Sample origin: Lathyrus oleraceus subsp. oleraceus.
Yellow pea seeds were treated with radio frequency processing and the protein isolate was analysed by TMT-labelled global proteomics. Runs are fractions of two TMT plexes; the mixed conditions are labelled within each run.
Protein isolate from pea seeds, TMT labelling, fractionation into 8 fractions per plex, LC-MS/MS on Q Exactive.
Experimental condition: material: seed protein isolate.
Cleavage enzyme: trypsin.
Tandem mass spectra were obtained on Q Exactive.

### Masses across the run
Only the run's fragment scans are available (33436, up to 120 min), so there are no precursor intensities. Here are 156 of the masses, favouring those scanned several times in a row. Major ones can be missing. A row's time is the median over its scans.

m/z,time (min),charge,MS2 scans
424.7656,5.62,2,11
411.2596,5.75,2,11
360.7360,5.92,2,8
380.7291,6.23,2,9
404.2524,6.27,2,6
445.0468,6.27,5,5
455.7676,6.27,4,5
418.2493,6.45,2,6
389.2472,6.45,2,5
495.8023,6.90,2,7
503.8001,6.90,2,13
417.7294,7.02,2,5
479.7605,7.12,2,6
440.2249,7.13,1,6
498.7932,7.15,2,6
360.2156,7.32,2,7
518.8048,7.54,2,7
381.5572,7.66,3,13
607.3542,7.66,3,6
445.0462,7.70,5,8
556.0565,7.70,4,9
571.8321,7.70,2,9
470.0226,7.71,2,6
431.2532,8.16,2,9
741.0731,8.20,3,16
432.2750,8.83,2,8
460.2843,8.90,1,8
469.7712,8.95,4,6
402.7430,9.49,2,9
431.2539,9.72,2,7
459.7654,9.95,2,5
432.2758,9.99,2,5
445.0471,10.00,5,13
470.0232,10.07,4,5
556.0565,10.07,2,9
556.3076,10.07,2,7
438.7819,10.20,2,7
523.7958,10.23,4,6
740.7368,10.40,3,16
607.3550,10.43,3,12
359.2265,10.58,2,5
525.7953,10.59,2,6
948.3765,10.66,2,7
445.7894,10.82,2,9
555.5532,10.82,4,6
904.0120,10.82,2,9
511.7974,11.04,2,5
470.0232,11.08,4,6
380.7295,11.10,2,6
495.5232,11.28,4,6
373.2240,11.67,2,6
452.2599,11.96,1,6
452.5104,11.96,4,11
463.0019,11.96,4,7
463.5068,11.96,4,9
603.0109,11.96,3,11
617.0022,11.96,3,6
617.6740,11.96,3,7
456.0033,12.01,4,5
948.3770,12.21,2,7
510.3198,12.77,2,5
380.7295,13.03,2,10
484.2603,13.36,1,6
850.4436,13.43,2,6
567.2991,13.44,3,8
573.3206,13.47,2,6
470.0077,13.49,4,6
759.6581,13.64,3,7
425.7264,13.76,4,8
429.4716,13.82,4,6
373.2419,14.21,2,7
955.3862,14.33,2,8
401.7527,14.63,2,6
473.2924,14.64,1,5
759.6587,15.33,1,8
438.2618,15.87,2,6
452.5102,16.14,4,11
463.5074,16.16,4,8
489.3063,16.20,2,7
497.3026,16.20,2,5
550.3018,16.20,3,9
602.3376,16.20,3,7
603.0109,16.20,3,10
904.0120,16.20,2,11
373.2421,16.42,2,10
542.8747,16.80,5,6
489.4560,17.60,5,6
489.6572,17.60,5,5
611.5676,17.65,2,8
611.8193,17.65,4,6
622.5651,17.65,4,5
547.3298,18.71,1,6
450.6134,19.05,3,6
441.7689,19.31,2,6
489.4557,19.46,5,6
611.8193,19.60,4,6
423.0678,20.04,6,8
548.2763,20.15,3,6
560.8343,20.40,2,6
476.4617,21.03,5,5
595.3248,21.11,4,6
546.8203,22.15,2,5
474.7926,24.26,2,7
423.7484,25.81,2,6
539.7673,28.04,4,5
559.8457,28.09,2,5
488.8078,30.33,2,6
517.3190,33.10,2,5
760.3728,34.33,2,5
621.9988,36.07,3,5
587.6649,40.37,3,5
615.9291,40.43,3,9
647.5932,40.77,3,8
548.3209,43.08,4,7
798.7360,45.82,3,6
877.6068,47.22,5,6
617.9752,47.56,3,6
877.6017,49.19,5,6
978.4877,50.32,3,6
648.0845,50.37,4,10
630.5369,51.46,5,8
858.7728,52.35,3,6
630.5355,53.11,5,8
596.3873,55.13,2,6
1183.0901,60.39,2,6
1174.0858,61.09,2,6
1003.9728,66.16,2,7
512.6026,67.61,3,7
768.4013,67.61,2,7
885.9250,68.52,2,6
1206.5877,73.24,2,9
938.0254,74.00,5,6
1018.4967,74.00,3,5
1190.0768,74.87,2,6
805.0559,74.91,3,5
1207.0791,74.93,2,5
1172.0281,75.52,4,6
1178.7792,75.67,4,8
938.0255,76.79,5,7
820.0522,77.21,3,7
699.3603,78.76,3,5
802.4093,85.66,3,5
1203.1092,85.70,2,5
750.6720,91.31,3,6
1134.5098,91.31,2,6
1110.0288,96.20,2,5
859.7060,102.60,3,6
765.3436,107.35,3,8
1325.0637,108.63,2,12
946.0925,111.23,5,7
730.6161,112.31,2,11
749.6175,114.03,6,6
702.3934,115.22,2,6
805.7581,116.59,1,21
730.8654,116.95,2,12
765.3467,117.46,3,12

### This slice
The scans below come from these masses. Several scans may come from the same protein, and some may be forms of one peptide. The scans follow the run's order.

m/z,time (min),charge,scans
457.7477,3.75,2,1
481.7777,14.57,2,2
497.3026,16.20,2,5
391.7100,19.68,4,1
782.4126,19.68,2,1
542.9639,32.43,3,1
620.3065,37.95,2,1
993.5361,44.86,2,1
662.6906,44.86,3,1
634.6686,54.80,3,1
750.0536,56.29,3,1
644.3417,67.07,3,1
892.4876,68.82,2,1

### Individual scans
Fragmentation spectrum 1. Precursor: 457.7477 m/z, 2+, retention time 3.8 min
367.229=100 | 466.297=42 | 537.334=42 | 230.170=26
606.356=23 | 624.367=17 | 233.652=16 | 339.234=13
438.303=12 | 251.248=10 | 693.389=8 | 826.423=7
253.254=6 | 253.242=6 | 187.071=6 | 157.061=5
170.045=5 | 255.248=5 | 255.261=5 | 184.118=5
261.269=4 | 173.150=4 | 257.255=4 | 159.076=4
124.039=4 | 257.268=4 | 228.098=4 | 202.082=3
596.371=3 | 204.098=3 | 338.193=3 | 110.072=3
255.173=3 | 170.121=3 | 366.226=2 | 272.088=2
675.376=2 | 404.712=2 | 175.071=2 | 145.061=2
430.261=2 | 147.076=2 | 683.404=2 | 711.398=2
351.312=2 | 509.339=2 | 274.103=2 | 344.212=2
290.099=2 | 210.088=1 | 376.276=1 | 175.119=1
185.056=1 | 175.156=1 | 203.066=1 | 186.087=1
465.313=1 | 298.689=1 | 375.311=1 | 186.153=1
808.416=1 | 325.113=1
Assigned peaks:
| m/z | ion |
|---|---|
| 204.098 | y_2 +NA |
| 367.229 | b_1 +[TMT6plex]-H |
| 466.297 | b_2 +V |
| 537.334 | b_3 +A |
| 624.367 | b_4 +S |
| 711.398 | b_5 +S |
| 186.087 | y_2-H2O |
| 187.071 | y_2-NH3 |
| 274.103 | y_3-NH3 |
| 606.356 | b_4-H2O |
| 693.389 | b_5-H2O |
| 808.416 | b_6-NH3 |
| 404.712 | b_6-NH3++ |
| 339.234 | a_1 |
| 438.303 | a_2 |
| 509.339 | a_3 |
| 596.371 | a_4 |
| 683.404 | a_5 |
| 147.076 | int. SS-CO |
| 157.061 | int. SS-H2O |
| 159.076 | int. AS |
| 175.071 | int. SS |
| 202.082 | int. SN |
| 110.072 | imm H |
| 230.170 | whole tag |
Sequence: [TMT6plex]-HVASSNA (prob. 95%)
Protein: Thioredoxin h (trxh, Q9AR82)

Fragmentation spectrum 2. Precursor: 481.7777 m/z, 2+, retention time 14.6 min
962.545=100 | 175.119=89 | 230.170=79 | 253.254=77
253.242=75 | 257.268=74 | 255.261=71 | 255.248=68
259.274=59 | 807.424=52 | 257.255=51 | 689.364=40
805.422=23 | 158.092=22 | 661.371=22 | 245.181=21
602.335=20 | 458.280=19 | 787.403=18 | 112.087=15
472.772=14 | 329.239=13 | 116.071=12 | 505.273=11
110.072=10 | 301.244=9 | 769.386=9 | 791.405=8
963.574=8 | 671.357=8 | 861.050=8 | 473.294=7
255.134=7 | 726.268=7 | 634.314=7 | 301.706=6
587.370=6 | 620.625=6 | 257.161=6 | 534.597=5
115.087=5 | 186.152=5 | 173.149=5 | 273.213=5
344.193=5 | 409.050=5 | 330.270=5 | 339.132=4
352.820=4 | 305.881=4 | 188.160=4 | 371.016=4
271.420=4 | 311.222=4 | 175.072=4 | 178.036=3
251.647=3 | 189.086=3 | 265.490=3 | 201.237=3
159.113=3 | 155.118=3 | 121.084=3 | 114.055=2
Assigned peaks:
| m/z | ion |
|---|---|
| 175.119 | y_1 +R |
| 505.273 | y_5 |
| 634.314 | y_6 +E |
| 329.239 | b_1 +[TMT6plex]-V |
| 458.280 | b_2 +E |
| 602.335 | b_4 +SG |
| 689.364 | b_5 +S |
| 158.092 | y_1-NH3 |
| 257.161 | y_2-NH3 |
| 344.193 | y_3-NH3 |
| 671.357 | b_5-H2O |
| 301.244 | a_1 |
| 661.371 | a_5 |
| 472.772 | parent-H2O++ |
| 962.545 | parent |
| 112.087 | imm R-NH3 |
| 230.170 | whole tag |
Sequence: [TMT6plex]-VESGSVR (prob. 70%)
Protein: a variant or close relative of Tr-type G domain-containing protein (KIW84_070137, A0A9D4ZTZ6), if the peptide is right

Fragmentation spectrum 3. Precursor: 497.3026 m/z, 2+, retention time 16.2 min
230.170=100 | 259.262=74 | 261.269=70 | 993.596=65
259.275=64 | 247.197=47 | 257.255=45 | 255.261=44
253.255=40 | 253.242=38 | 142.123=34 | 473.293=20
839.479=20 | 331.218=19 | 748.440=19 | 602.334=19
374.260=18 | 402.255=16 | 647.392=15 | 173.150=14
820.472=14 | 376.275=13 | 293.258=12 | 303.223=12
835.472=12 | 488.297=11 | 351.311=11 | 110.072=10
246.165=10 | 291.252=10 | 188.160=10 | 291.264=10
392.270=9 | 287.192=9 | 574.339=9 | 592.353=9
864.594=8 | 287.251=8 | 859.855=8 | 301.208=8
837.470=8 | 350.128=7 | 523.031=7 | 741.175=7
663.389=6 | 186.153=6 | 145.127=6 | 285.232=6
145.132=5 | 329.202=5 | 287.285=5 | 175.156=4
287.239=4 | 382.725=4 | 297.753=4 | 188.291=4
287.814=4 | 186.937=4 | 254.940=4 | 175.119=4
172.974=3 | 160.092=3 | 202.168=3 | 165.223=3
Assigned peaks: nothing assigned
Sequence: none found

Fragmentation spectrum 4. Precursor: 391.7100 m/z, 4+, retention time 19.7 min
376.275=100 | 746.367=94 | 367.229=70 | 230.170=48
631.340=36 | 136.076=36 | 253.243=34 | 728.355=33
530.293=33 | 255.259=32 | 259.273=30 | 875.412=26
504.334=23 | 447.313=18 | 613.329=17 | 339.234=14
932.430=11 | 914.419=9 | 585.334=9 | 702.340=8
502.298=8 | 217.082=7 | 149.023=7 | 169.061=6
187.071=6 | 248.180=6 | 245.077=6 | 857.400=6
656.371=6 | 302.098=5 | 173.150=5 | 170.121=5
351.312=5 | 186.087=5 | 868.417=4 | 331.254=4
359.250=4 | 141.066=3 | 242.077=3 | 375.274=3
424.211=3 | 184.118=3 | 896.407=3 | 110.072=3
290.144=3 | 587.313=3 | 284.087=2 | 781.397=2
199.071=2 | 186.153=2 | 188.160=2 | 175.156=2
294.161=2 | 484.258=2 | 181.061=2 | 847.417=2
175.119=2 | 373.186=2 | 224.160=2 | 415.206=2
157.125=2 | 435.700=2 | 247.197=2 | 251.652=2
Assigned peaks:
| m/z | ion |
|---|---|
| 376.275 | y_1 +K[TMT6plex] |
| 447.313 | y_2 +A |
| 224.160 | y_2++ |
| 504.334 | y_3 +G |
| 367.229 | b_1 +[TMT6plex]-H |
| 184.118 | b_1++ |
| 530.293 | b_2 +Y |
| 631.340 | b_3 +T |
| 746.367 | b_4 +D |
| 875.412 | b_5 +E |
| 932.430 | b_6 +G |
| 359.250 | y_1-NH3 |
| 613.329 | b_3-H2O |
| 728.355 | b_4-H2O |
| 857.400 | b_5-H2O |
| 914.419 | b_6-H2O |
| 339.234 | a_1 |
| 502.298 | a_2 |
| 847.417 | a_5 |
| 169.061 | int. EG-H2O |
| 186.087 | int. GQ |
| 187.071 | int. EG |
| 199.071 | int. TD-H2O |
| 217.082 | int. TD |
| 245.077 | int. DE |
| 284.087 | int. DEG-H2O |
| 302.098 | int. DEG |
| 110.072 | imm H |
| 136.076 | imm Y |
| 230.170 | whole tag |
Sequence: [TMT6plex]-HYTDEGQGAK[TMT6plex] (prob. 99%)
Protein: Uncharacterized protein (KIW84_076665, A0A9D5A3S9)

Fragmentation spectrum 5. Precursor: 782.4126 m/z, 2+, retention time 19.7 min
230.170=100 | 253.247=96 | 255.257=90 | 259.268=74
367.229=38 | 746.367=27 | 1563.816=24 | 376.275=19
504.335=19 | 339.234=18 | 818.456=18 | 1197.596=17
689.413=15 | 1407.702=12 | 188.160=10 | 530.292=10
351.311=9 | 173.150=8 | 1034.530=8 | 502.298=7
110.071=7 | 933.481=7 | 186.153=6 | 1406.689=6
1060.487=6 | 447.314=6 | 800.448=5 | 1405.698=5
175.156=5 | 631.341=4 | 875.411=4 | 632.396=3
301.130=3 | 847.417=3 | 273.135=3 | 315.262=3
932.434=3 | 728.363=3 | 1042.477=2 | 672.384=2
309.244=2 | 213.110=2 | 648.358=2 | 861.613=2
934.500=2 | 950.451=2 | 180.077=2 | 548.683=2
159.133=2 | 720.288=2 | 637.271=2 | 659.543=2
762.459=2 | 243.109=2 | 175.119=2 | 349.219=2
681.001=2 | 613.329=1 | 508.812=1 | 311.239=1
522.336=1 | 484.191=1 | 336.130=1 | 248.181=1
Same neutral mass as scan 4, in a different charge state and at about the same time. Shared peaks include scan 4's b_2, b_3, b_4, b_5, b_6, y_1, y_2 and y_3.
Assigned peaks:
| m/z | ion |
|---|---|
| 376.275 | y_1 +K[TMT6plex] |
| 447.314 | y_2 +A |
| 504.335 | y_3 +G |
| 632.396 | y_4 +Q |
| 689.413 | y_5 +G |
| 818.456 | y_6 +E |
| 933.481 | y_7 +D |
| 1034.530 | y_8 +T |
| 1197.596 | y_9 +Y |
| 367.229 | b_1 +[TMT6plex]-H |
| 530.292 | b_2 +Y |
| 631.341 | b_3 +T |
| 746.367 | b_4 +D |
| 875.411 | b_5 +E |
| 932.434 | b_6 +G |
| 1060.487 | b_7 +Q |
| 672.384 | y_5-NH3 |
| 800.448 | y_6-H2O |
| 613.329 | b_3-H2O |
| 728.363 | b_4-H2O |
| 1042.477 | b_7-H2O |
| 339.234 | a_1 |
| 502.298 | a_2 |
| 847.417 | a_5 |
| 1563.816 | parent |
| 243.109 | int. GQG |
| 110.071 | imm H |
| 230.170 | whole tag |
Sequence: [TMT6plex]-HYTDEGQGAK[TMT6plex] (prob. 99%)
Protein: Uncharacterized protein (KIW84_076665, A0A9D5A3S9)

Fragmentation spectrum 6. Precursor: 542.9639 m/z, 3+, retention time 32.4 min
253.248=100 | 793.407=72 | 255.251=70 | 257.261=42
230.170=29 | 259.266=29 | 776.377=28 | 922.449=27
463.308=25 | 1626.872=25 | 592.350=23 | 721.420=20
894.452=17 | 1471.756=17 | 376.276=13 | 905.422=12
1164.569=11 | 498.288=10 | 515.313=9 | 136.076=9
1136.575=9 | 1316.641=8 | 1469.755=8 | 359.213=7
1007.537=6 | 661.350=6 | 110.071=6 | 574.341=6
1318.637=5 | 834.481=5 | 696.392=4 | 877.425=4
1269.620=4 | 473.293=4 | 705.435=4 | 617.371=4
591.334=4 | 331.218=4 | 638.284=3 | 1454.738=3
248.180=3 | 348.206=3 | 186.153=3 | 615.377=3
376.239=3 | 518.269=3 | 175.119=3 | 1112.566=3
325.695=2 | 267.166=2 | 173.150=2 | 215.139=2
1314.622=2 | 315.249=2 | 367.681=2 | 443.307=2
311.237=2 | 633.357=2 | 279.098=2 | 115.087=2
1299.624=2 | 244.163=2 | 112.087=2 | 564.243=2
Assigned peaks:
| m/z | ion |
|---|---|
| 376.276 | y_1 +K[TMT6plex] |
| 463.308 | y_2 +S |
| 592.350 | y_3 +E |
| 705.435 | y_4 +I |
| 834.481 | y_5 +E |
| 1112.566 | y_7 +YD |
| 359.213 | b_1 +[TMT6plex]-E |
| 515.313 | b_2 +R |
| 793.407 | b_4 +YD |
| 922.449 | b_5 +E |
| 518.269 | b_6++ +I |
| 1164.569 | b_7 +E |
| 574.341 | y_3-H2O |
| 498.288 | b_2-NH3 |
| 661.350 | b_3-NH3 |
| 776.377 | b_4-NH3 |
| 905.422 | b_5-NH3 |
| 331.218 | a_1 |
| 894.452 | a_5 |
| 1136.575 | a_7 |
| 1626.872 | parent |
| 564.243 | int. RYDE |
| 112.087 | imm R-NH3 |
| 136.076 | imm Y |
| 230.170 | whole tag |
Sequence: [TMT6plex]-ERYDEIESK[TMT6plex] (prob. 99%)
Protein: Tr-type G domain-containing protein (KIW84_070137, A0A9D4ZTZ6)

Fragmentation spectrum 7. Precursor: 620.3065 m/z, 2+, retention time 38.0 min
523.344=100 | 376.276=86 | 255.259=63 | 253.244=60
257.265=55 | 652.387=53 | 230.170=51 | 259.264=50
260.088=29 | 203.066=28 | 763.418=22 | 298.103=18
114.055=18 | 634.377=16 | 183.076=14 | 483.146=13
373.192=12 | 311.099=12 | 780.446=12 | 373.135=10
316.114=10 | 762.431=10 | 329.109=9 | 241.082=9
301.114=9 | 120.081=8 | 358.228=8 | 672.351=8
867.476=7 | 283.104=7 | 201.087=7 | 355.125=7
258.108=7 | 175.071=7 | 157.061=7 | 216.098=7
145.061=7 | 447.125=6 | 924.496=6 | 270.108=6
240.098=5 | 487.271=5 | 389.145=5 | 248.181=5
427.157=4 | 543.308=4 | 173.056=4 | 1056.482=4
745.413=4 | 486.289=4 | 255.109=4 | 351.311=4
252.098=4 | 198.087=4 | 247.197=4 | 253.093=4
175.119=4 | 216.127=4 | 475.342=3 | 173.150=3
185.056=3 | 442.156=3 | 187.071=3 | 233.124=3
Assigned peaks:
| m/z | ion |
|---|---|
| 376.276 | y_1 +K[TMT6plex] |
| 523.344 | y_2 +F |
| 652.387 | y_3 +E |
| 780.446 | y_4 +Q |
| 867.476 | y_5 +S |
| 924.496 | y_6 +G |
| 114.055 | b_1 +[Acetyl]-A |
| 201.087 | b_2 +S |
| 316.114 | b_3 +D |
| 373.135 | b_4 +G |
| 634.377 | y_3-H2O |
| 762.431 | y_4-H2O |
| 763.418 | y_4-NH3 |
| 183.076 | b_2-H2O |
| 298.103 | b_3-H2O |
| 355.125 | b_4-H2O |
| 442.156 | b_5-H2O |
| 145.061 | int. GS |
| 173.056 | int. DG |
| 175.071 | int. SD-CO |
| 185.056 | int. SD-H2O |
| 198.087 | int. SQ-H2O |
| 203.066 | int. SD |
| 216.098 | int. SQ |
| 240.098 | int. QE-H2O |
| 258.108 | int. QE |
| 260.088 | int. SDG |
| 120.081 | imm F |
| 230.170 | whole tag |
Sequence: [Acetyl]-ASDGSQEFK[TMT6plex] (prob. 99%)
Protein: Uncharacterized protein (KIW84_076665, A0A9D5A3S9)

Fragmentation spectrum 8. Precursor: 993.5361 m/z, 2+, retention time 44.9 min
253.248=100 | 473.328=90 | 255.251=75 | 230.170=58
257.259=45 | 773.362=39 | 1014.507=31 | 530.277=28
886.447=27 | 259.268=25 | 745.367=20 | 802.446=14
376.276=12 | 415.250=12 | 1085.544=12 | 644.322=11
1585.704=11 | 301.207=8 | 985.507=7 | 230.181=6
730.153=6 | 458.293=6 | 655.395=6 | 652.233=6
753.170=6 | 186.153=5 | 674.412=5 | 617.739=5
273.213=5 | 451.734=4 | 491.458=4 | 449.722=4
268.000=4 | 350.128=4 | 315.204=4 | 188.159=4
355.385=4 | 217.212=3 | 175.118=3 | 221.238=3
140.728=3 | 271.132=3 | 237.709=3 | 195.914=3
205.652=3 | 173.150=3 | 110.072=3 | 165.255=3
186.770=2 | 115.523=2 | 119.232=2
Assigned peaks:
| m/z | ion |
|---|---|
| 376.276 | y_1 +K[TMT6plex] |
| 473.328 | y_2 +P |
| 802.446 | y_5 +EAE |
| 301.207 | b_1 +[TMT6plex]-A |
| 415.250 | b_2 +N |
| 530.277 | b_3 +D |
| 644.322 | b_4 +N |
| 773.362 | b_5 +E |
| 886.447 | b_6 +I |
| 1014.507 | b_7 +Q |
| 1085.544 | b_8 +A |
| 655.395 | y_4-H2O |
| 273.213 | a_1 |
| 745.367 | a_5 |
| 230.170 | whole tag |
Sequence: [TMT6plex]-ANDNEIQAVEAEPK[TMT6plex] (prob. 99%)
Protein: Tr-type G domain-containing protein (KIW84_070137, A0A9D4ZTZ6)

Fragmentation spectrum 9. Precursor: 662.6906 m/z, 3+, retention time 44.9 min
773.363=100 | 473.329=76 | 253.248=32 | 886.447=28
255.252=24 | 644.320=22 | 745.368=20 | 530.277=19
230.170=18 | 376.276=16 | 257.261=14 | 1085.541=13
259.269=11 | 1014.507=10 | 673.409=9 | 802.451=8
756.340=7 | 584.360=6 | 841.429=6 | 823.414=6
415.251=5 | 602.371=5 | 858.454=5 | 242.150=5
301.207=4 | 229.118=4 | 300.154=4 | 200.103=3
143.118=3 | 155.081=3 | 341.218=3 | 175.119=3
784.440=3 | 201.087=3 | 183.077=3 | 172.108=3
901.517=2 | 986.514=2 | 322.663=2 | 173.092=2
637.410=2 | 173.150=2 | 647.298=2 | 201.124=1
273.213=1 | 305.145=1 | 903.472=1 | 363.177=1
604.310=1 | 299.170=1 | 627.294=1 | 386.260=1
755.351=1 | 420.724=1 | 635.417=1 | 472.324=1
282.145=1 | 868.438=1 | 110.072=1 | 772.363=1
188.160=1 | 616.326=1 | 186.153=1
Same neutral mass as scan 8, at another charge and at about the same time. Shared peaks include that scan's b_4, b_5, b_6, b_7, b_8, y_1, y_2 and y_5.
Assigned peaks:
| m/z | ion |
|---|---|
| 376.276 | y_1 +K[TMT6plex] |
| 473.329 | y_2 +P |
| 602.371 | y_3 +E |
| 673.409 | y_4 +A |
| 802.451 | y_5 +E |
| 901.517 | y_6 +V |
| 301.207 | b_1 +[TMT6plex]-A |
| 415.251 | b_2 +N |
| 530.277 | b_3 +D |
| 644.320 | b_4 +N |
| 773.363 | b_5 +E |
| 886.447 | b_6 +I |
| 1014.507 | b_7 +Q |
| 1085.541 | b_8 +A |
| 584.360 | y_3-H2O |
| 784.440 | y_5-H2O |
| 627.294 | b_4-NH3 |
| 755.351 | b_5-H2O |
| 756.340 | b_5-NH3 |
| 868.438 | b_6-H2O |
| 273.213 | a_1 |
| 616.326 | a_4 |
| 745.368 | a_5 |
| 858.454 | a_6 |
| 986.514 | a_7 |
| 172.108 | int. QA-CO |
| 173.092 | int. EA-CO |
| 183.077 | int. EA-H2O |
| 200.103 | int. QA |
| 201.087 | int. EA |
| 201.124 | int. VE-CO |
| 229.118 | int. VE |
| 242.150 | int. IQ |
| 282.145 | int. AVE-H2O |
| 299.170 | int. QAV |
| 300.154 | int. AVE |
| 230.170 | whole tag |
Sequence: [TMT6plex]-ANDNEIQAVEAEPK[TMT6plex] (prob. 99%)
Protein: Tr-type G domain-containing protein (KIW84_070137, A0A9D4ZTZ6)

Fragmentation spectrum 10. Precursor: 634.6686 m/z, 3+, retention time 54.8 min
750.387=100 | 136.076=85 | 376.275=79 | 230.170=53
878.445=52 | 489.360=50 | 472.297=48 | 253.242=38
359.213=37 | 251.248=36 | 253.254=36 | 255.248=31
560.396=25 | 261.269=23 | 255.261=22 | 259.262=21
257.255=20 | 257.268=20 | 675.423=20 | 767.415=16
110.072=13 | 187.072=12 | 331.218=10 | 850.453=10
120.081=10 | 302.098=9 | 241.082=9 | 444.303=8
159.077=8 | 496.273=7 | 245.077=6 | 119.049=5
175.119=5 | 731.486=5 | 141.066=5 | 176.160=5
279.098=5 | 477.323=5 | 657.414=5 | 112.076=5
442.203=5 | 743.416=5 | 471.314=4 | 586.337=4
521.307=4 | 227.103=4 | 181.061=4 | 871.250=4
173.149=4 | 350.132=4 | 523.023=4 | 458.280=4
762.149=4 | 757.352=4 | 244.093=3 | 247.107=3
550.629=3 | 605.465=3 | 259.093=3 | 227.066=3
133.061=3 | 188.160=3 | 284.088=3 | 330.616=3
Assigned peaks:
| m/z | ion |
|---|---|
| 376.275 | y_1 +K[TMT6plex] |
| 489.360 | y_2 +L |
| 560.396 | y_3 +A |
| 675.423 | y_4 +D |
| 359.213 | b_1 +[TMT6plex]-E |
| 472.297 | b_2 +I |
| 750.387 | b_4 +YD |
| 878.445 | b_5 +Q |
| 657.414 | y_4-H2O |
| 331.218 | a_1 |
| 444.303 | a_2 |
| 850.453 | a_5 |
| 159.077 | int. GE-CO |
| 187.072 | int. GE |
| 227.066 | int. ED-H2O |
| 244.093 | int. DQ |
| 245.077 | int. ED |
| 279.098 | int. YD |
| 284.088 | int. GED-H2O |
| 302.098 | int. GED |
| 350.132 | int. YGE |
| 136.076 | imm Y |
| 230.170 | whole tag |
Sequence: [TMT6plex]-EIYDQYGEDALK[TMT6plex] (prob. 95%)
Protein: Uncharacterized protein (KIW84_057286, A0A9D4X372)

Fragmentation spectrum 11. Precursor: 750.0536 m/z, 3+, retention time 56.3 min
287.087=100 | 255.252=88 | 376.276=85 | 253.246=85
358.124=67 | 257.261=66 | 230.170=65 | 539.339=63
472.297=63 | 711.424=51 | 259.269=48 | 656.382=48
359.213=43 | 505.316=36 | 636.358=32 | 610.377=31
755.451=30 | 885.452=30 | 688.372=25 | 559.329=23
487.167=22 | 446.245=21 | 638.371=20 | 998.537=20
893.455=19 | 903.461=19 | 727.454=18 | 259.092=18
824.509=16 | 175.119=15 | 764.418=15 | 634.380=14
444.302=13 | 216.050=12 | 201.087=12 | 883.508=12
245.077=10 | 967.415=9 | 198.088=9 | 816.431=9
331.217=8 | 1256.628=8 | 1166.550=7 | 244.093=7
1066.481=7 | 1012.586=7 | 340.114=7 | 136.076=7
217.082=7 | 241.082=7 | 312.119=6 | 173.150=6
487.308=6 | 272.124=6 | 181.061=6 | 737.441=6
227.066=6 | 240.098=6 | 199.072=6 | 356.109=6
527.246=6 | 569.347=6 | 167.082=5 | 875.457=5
Assigned peaks:
| m/z | ion |
|---|---|
| 376.276 | y_1 +K[TMT6plex] |
| 505.316 | y_2 +E |
| 636.358 | y_3 +M |
| 764.418 | y_4 +Q |
| 893.455 | y_5 +E |
| 359.213 | b_1 +[TMT6plex]-E |
| 472.297 | b_2 +I |
| 569.347 | b_3 +P |
| 656.382 | b_4 +S |
| 755.451 | b_5 +V |
| 883.508 | b_6 +Q |
| 998.537 | b_7 +D |
| 1256.628 | b_9 +EE |
| 487.308 | y_2-H2O |
| 875.457 | y_5-H2O |
| 638.371 | b_4-H2O |
| 737.441 | b_5-H2O |
| 331.217 | a_1 |
| 444.302 | a_2 |
| 727.454 | a_5 |
| 527.246 | int. PSVQD |
| 230.170 | whole tag |
Sequence: [TMT6plex]-EIPSVQDEEVEQMEK[TMT6plex] (prob. 99%)
Protein: Tr-type G domain-containing protein (KIW84_070137, A0A9D4ZTZ6)

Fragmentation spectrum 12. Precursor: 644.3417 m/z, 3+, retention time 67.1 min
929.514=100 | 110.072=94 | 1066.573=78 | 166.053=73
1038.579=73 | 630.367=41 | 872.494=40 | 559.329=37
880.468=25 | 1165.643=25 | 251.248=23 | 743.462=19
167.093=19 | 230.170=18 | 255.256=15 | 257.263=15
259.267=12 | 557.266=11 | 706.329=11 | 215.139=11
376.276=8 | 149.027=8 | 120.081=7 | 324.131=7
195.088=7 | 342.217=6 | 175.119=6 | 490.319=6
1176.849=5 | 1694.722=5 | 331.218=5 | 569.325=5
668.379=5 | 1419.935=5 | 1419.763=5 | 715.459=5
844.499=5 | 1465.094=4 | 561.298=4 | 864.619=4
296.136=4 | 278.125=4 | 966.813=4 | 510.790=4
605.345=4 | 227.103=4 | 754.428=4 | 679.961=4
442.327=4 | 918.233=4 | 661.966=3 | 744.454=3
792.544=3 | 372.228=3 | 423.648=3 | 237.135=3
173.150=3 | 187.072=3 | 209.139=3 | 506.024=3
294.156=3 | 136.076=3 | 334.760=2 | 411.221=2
Assigned peaks:
| m/z | ion |
|---|---|
| 166.053 | y_1 +M[Oxidation] |
| 331.218 | b_1 +[TMT6plex]-T |
| 559.329 | b_3 +LD |
| 630.367 | b_4 +A |
| 872.494 | b_6 +IE |
| 929.514 | b_7 +G |
| 1066.573 | b_8 +H |
| 1165.643 | b_9 +V |
| 668.379 | b_11++ +LG |
| 215.139 | y_2-CH4SO |
| 844.499 | a_6 |
| 1038.579 | a_8 |
| 167.093 | int. GH-CO |
| 187.072 | int. DA |
| 195.088 | int. GH |
| 209.139 | int. HV-CO |
| 237.135 | int. HV |
| 294.156 | int. GHV |
| 324.131 | int. EGH |
| 110.072 | imm H |
| 230.170 | whole tag |
Sequence: [TMT6plex]-TLDAIEGHVLGESTLM[Oxidation] (prob. 99%)
Protein: Uncharacterized protein (KIW84_076665, A0A9D5A3S9)

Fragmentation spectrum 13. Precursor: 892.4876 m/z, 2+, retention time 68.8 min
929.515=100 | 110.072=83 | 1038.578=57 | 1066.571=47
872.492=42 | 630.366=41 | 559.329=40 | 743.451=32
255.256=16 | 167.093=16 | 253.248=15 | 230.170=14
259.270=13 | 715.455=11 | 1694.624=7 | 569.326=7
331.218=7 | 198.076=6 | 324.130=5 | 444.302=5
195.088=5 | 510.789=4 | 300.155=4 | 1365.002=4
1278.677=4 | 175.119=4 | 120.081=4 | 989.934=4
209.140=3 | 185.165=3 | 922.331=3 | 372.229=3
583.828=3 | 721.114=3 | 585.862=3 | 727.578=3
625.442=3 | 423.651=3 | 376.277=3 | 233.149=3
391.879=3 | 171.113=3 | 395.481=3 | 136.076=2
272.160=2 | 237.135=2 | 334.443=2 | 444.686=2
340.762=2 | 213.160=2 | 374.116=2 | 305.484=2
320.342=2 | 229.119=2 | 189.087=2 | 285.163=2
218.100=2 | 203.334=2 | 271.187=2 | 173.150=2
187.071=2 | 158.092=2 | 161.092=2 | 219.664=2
Relative to scan 12, this peptide measures about 147.04 Da lighter. Recurring here: scan 12's b_1, b_3, b_4, b_6, b_7 and b_8.
Assigned peaks:
| m/z | ion |
|---|---|
| 233.149 | y_2 +TL |
| 331.218 | b_1 +[TMT6plex]-T |
| 444.302 | b_2 +L |
| 559.329 | b_3 +D |
| 630.366 | b_4 +A |
| 743.451 | b_5 +I |
| 872.492 | b_6 +E |
| 929.515 | b_7 +G |
| 1066.571 | b_8 +H |
| 715.455 | a_5 |
| 1038.578 | a_8 |
| 161.092 | int. ST-CO |
| 167.093 | int. GH-CO |
| 171.113 | int. LG |
| 185.165 | int. VL-CO |
| 187.071 | int. DA |
| 189.087 | int. ST |
| 195.088 | int. GH |
| 209.140 | int. HV-CO |
| 213.160 | int. VL |
| 229.119 | int. LD |
| 237.135 | int. HV |
| 300.155 | int. LDA |
| 324.130 | int. EGH |
| 110.072 | imm H |
| 230.170 | whole tag |
Sequence: [TMT6plex]-TLDAIEGHVLGESTL (prob. 99%)
Protein: Uncharacterized protein (KIW84_076665, A0A9D5A3S9)

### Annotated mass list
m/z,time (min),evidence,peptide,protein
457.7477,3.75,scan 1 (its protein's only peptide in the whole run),[TMT6plex]-HVASSNA,trxh (rests on one peptide)
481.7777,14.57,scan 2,[TMT6plex]-VESGSVR (uncertain),"a variant or close relative of Tr-type G domain-containing protein (A0A9D4ZTZ6), if the peptide is right"
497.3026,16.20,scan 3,unknown,-
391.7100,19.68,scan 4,[TMT6plex]-HYTDEGQGAK[TMT6plex],Uncharacterized protein (A0A9D5A3S9)
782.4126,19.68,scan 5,[TMT6plex]-HYTDEGQGAK[TMT6plex],Uncharacterized protein (A0A9D5A3S9)
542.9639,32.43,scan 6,[TMT6plex]-ERYDEIESK[TMT6plex],Tr-type G domain-containing protein (A0A9D4ZTZ6)
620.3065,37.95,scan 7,[Acetyl]-ASDGSQEFK[TMT6plex],Uncharacterized protein (A0A9D5A3S9)
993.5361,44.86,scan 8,[TMT6plex]-ANDNEIQAVEAEPK[TMT6plex],Tr-type G domain-containing protein (A0A9D4ZTZ6)
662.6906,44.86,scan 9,[TMT6plex]-ANDNEIQAVEAEPK[TMT6plex],Tr-type G domain-containing protein (A0A9D4ZTZ6)
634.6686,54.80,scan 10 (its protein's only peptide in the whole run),[TMT6plex]-EIYDQYGEDALK[TMT6plex],Uncharacterized protein (A0A9D4X372) (rests on one peptide)
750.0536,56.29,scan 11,[TMT6plex]-EIPSVQDEEVEQMEK[TMT6plex],Tr-type G domain-containing protein (A0A9D4ZTZ6)
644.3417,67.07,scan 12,[TMT6plex]-TLDAIEGHVLGESTLM[Oxidation],Uncharacterized protein (A0A9D5A3S9)
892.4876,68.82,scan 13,[TMT6plex]-TLDAIEGHVLGESTL,Uncharacterized protein (A0A9D5A3S9)

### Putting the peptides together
- Scans 4, 5, 7, 12 and 13: 4 peptides of Uncharacterized protein (KIW84_076665, A0A9D5A3S9). These scans cover residues 2-10, 25-34 and 151-166 of its 169 residues.
- Scans 6, 8, 9 and 11: 3 peptides of Tr-type G domain-containing protein (KIW84_070137, A0A9D4ZTZ6). These scans cover residues 56-69, 74-88 and 248-256 of its 514 residues. Scan 2 may belong here too.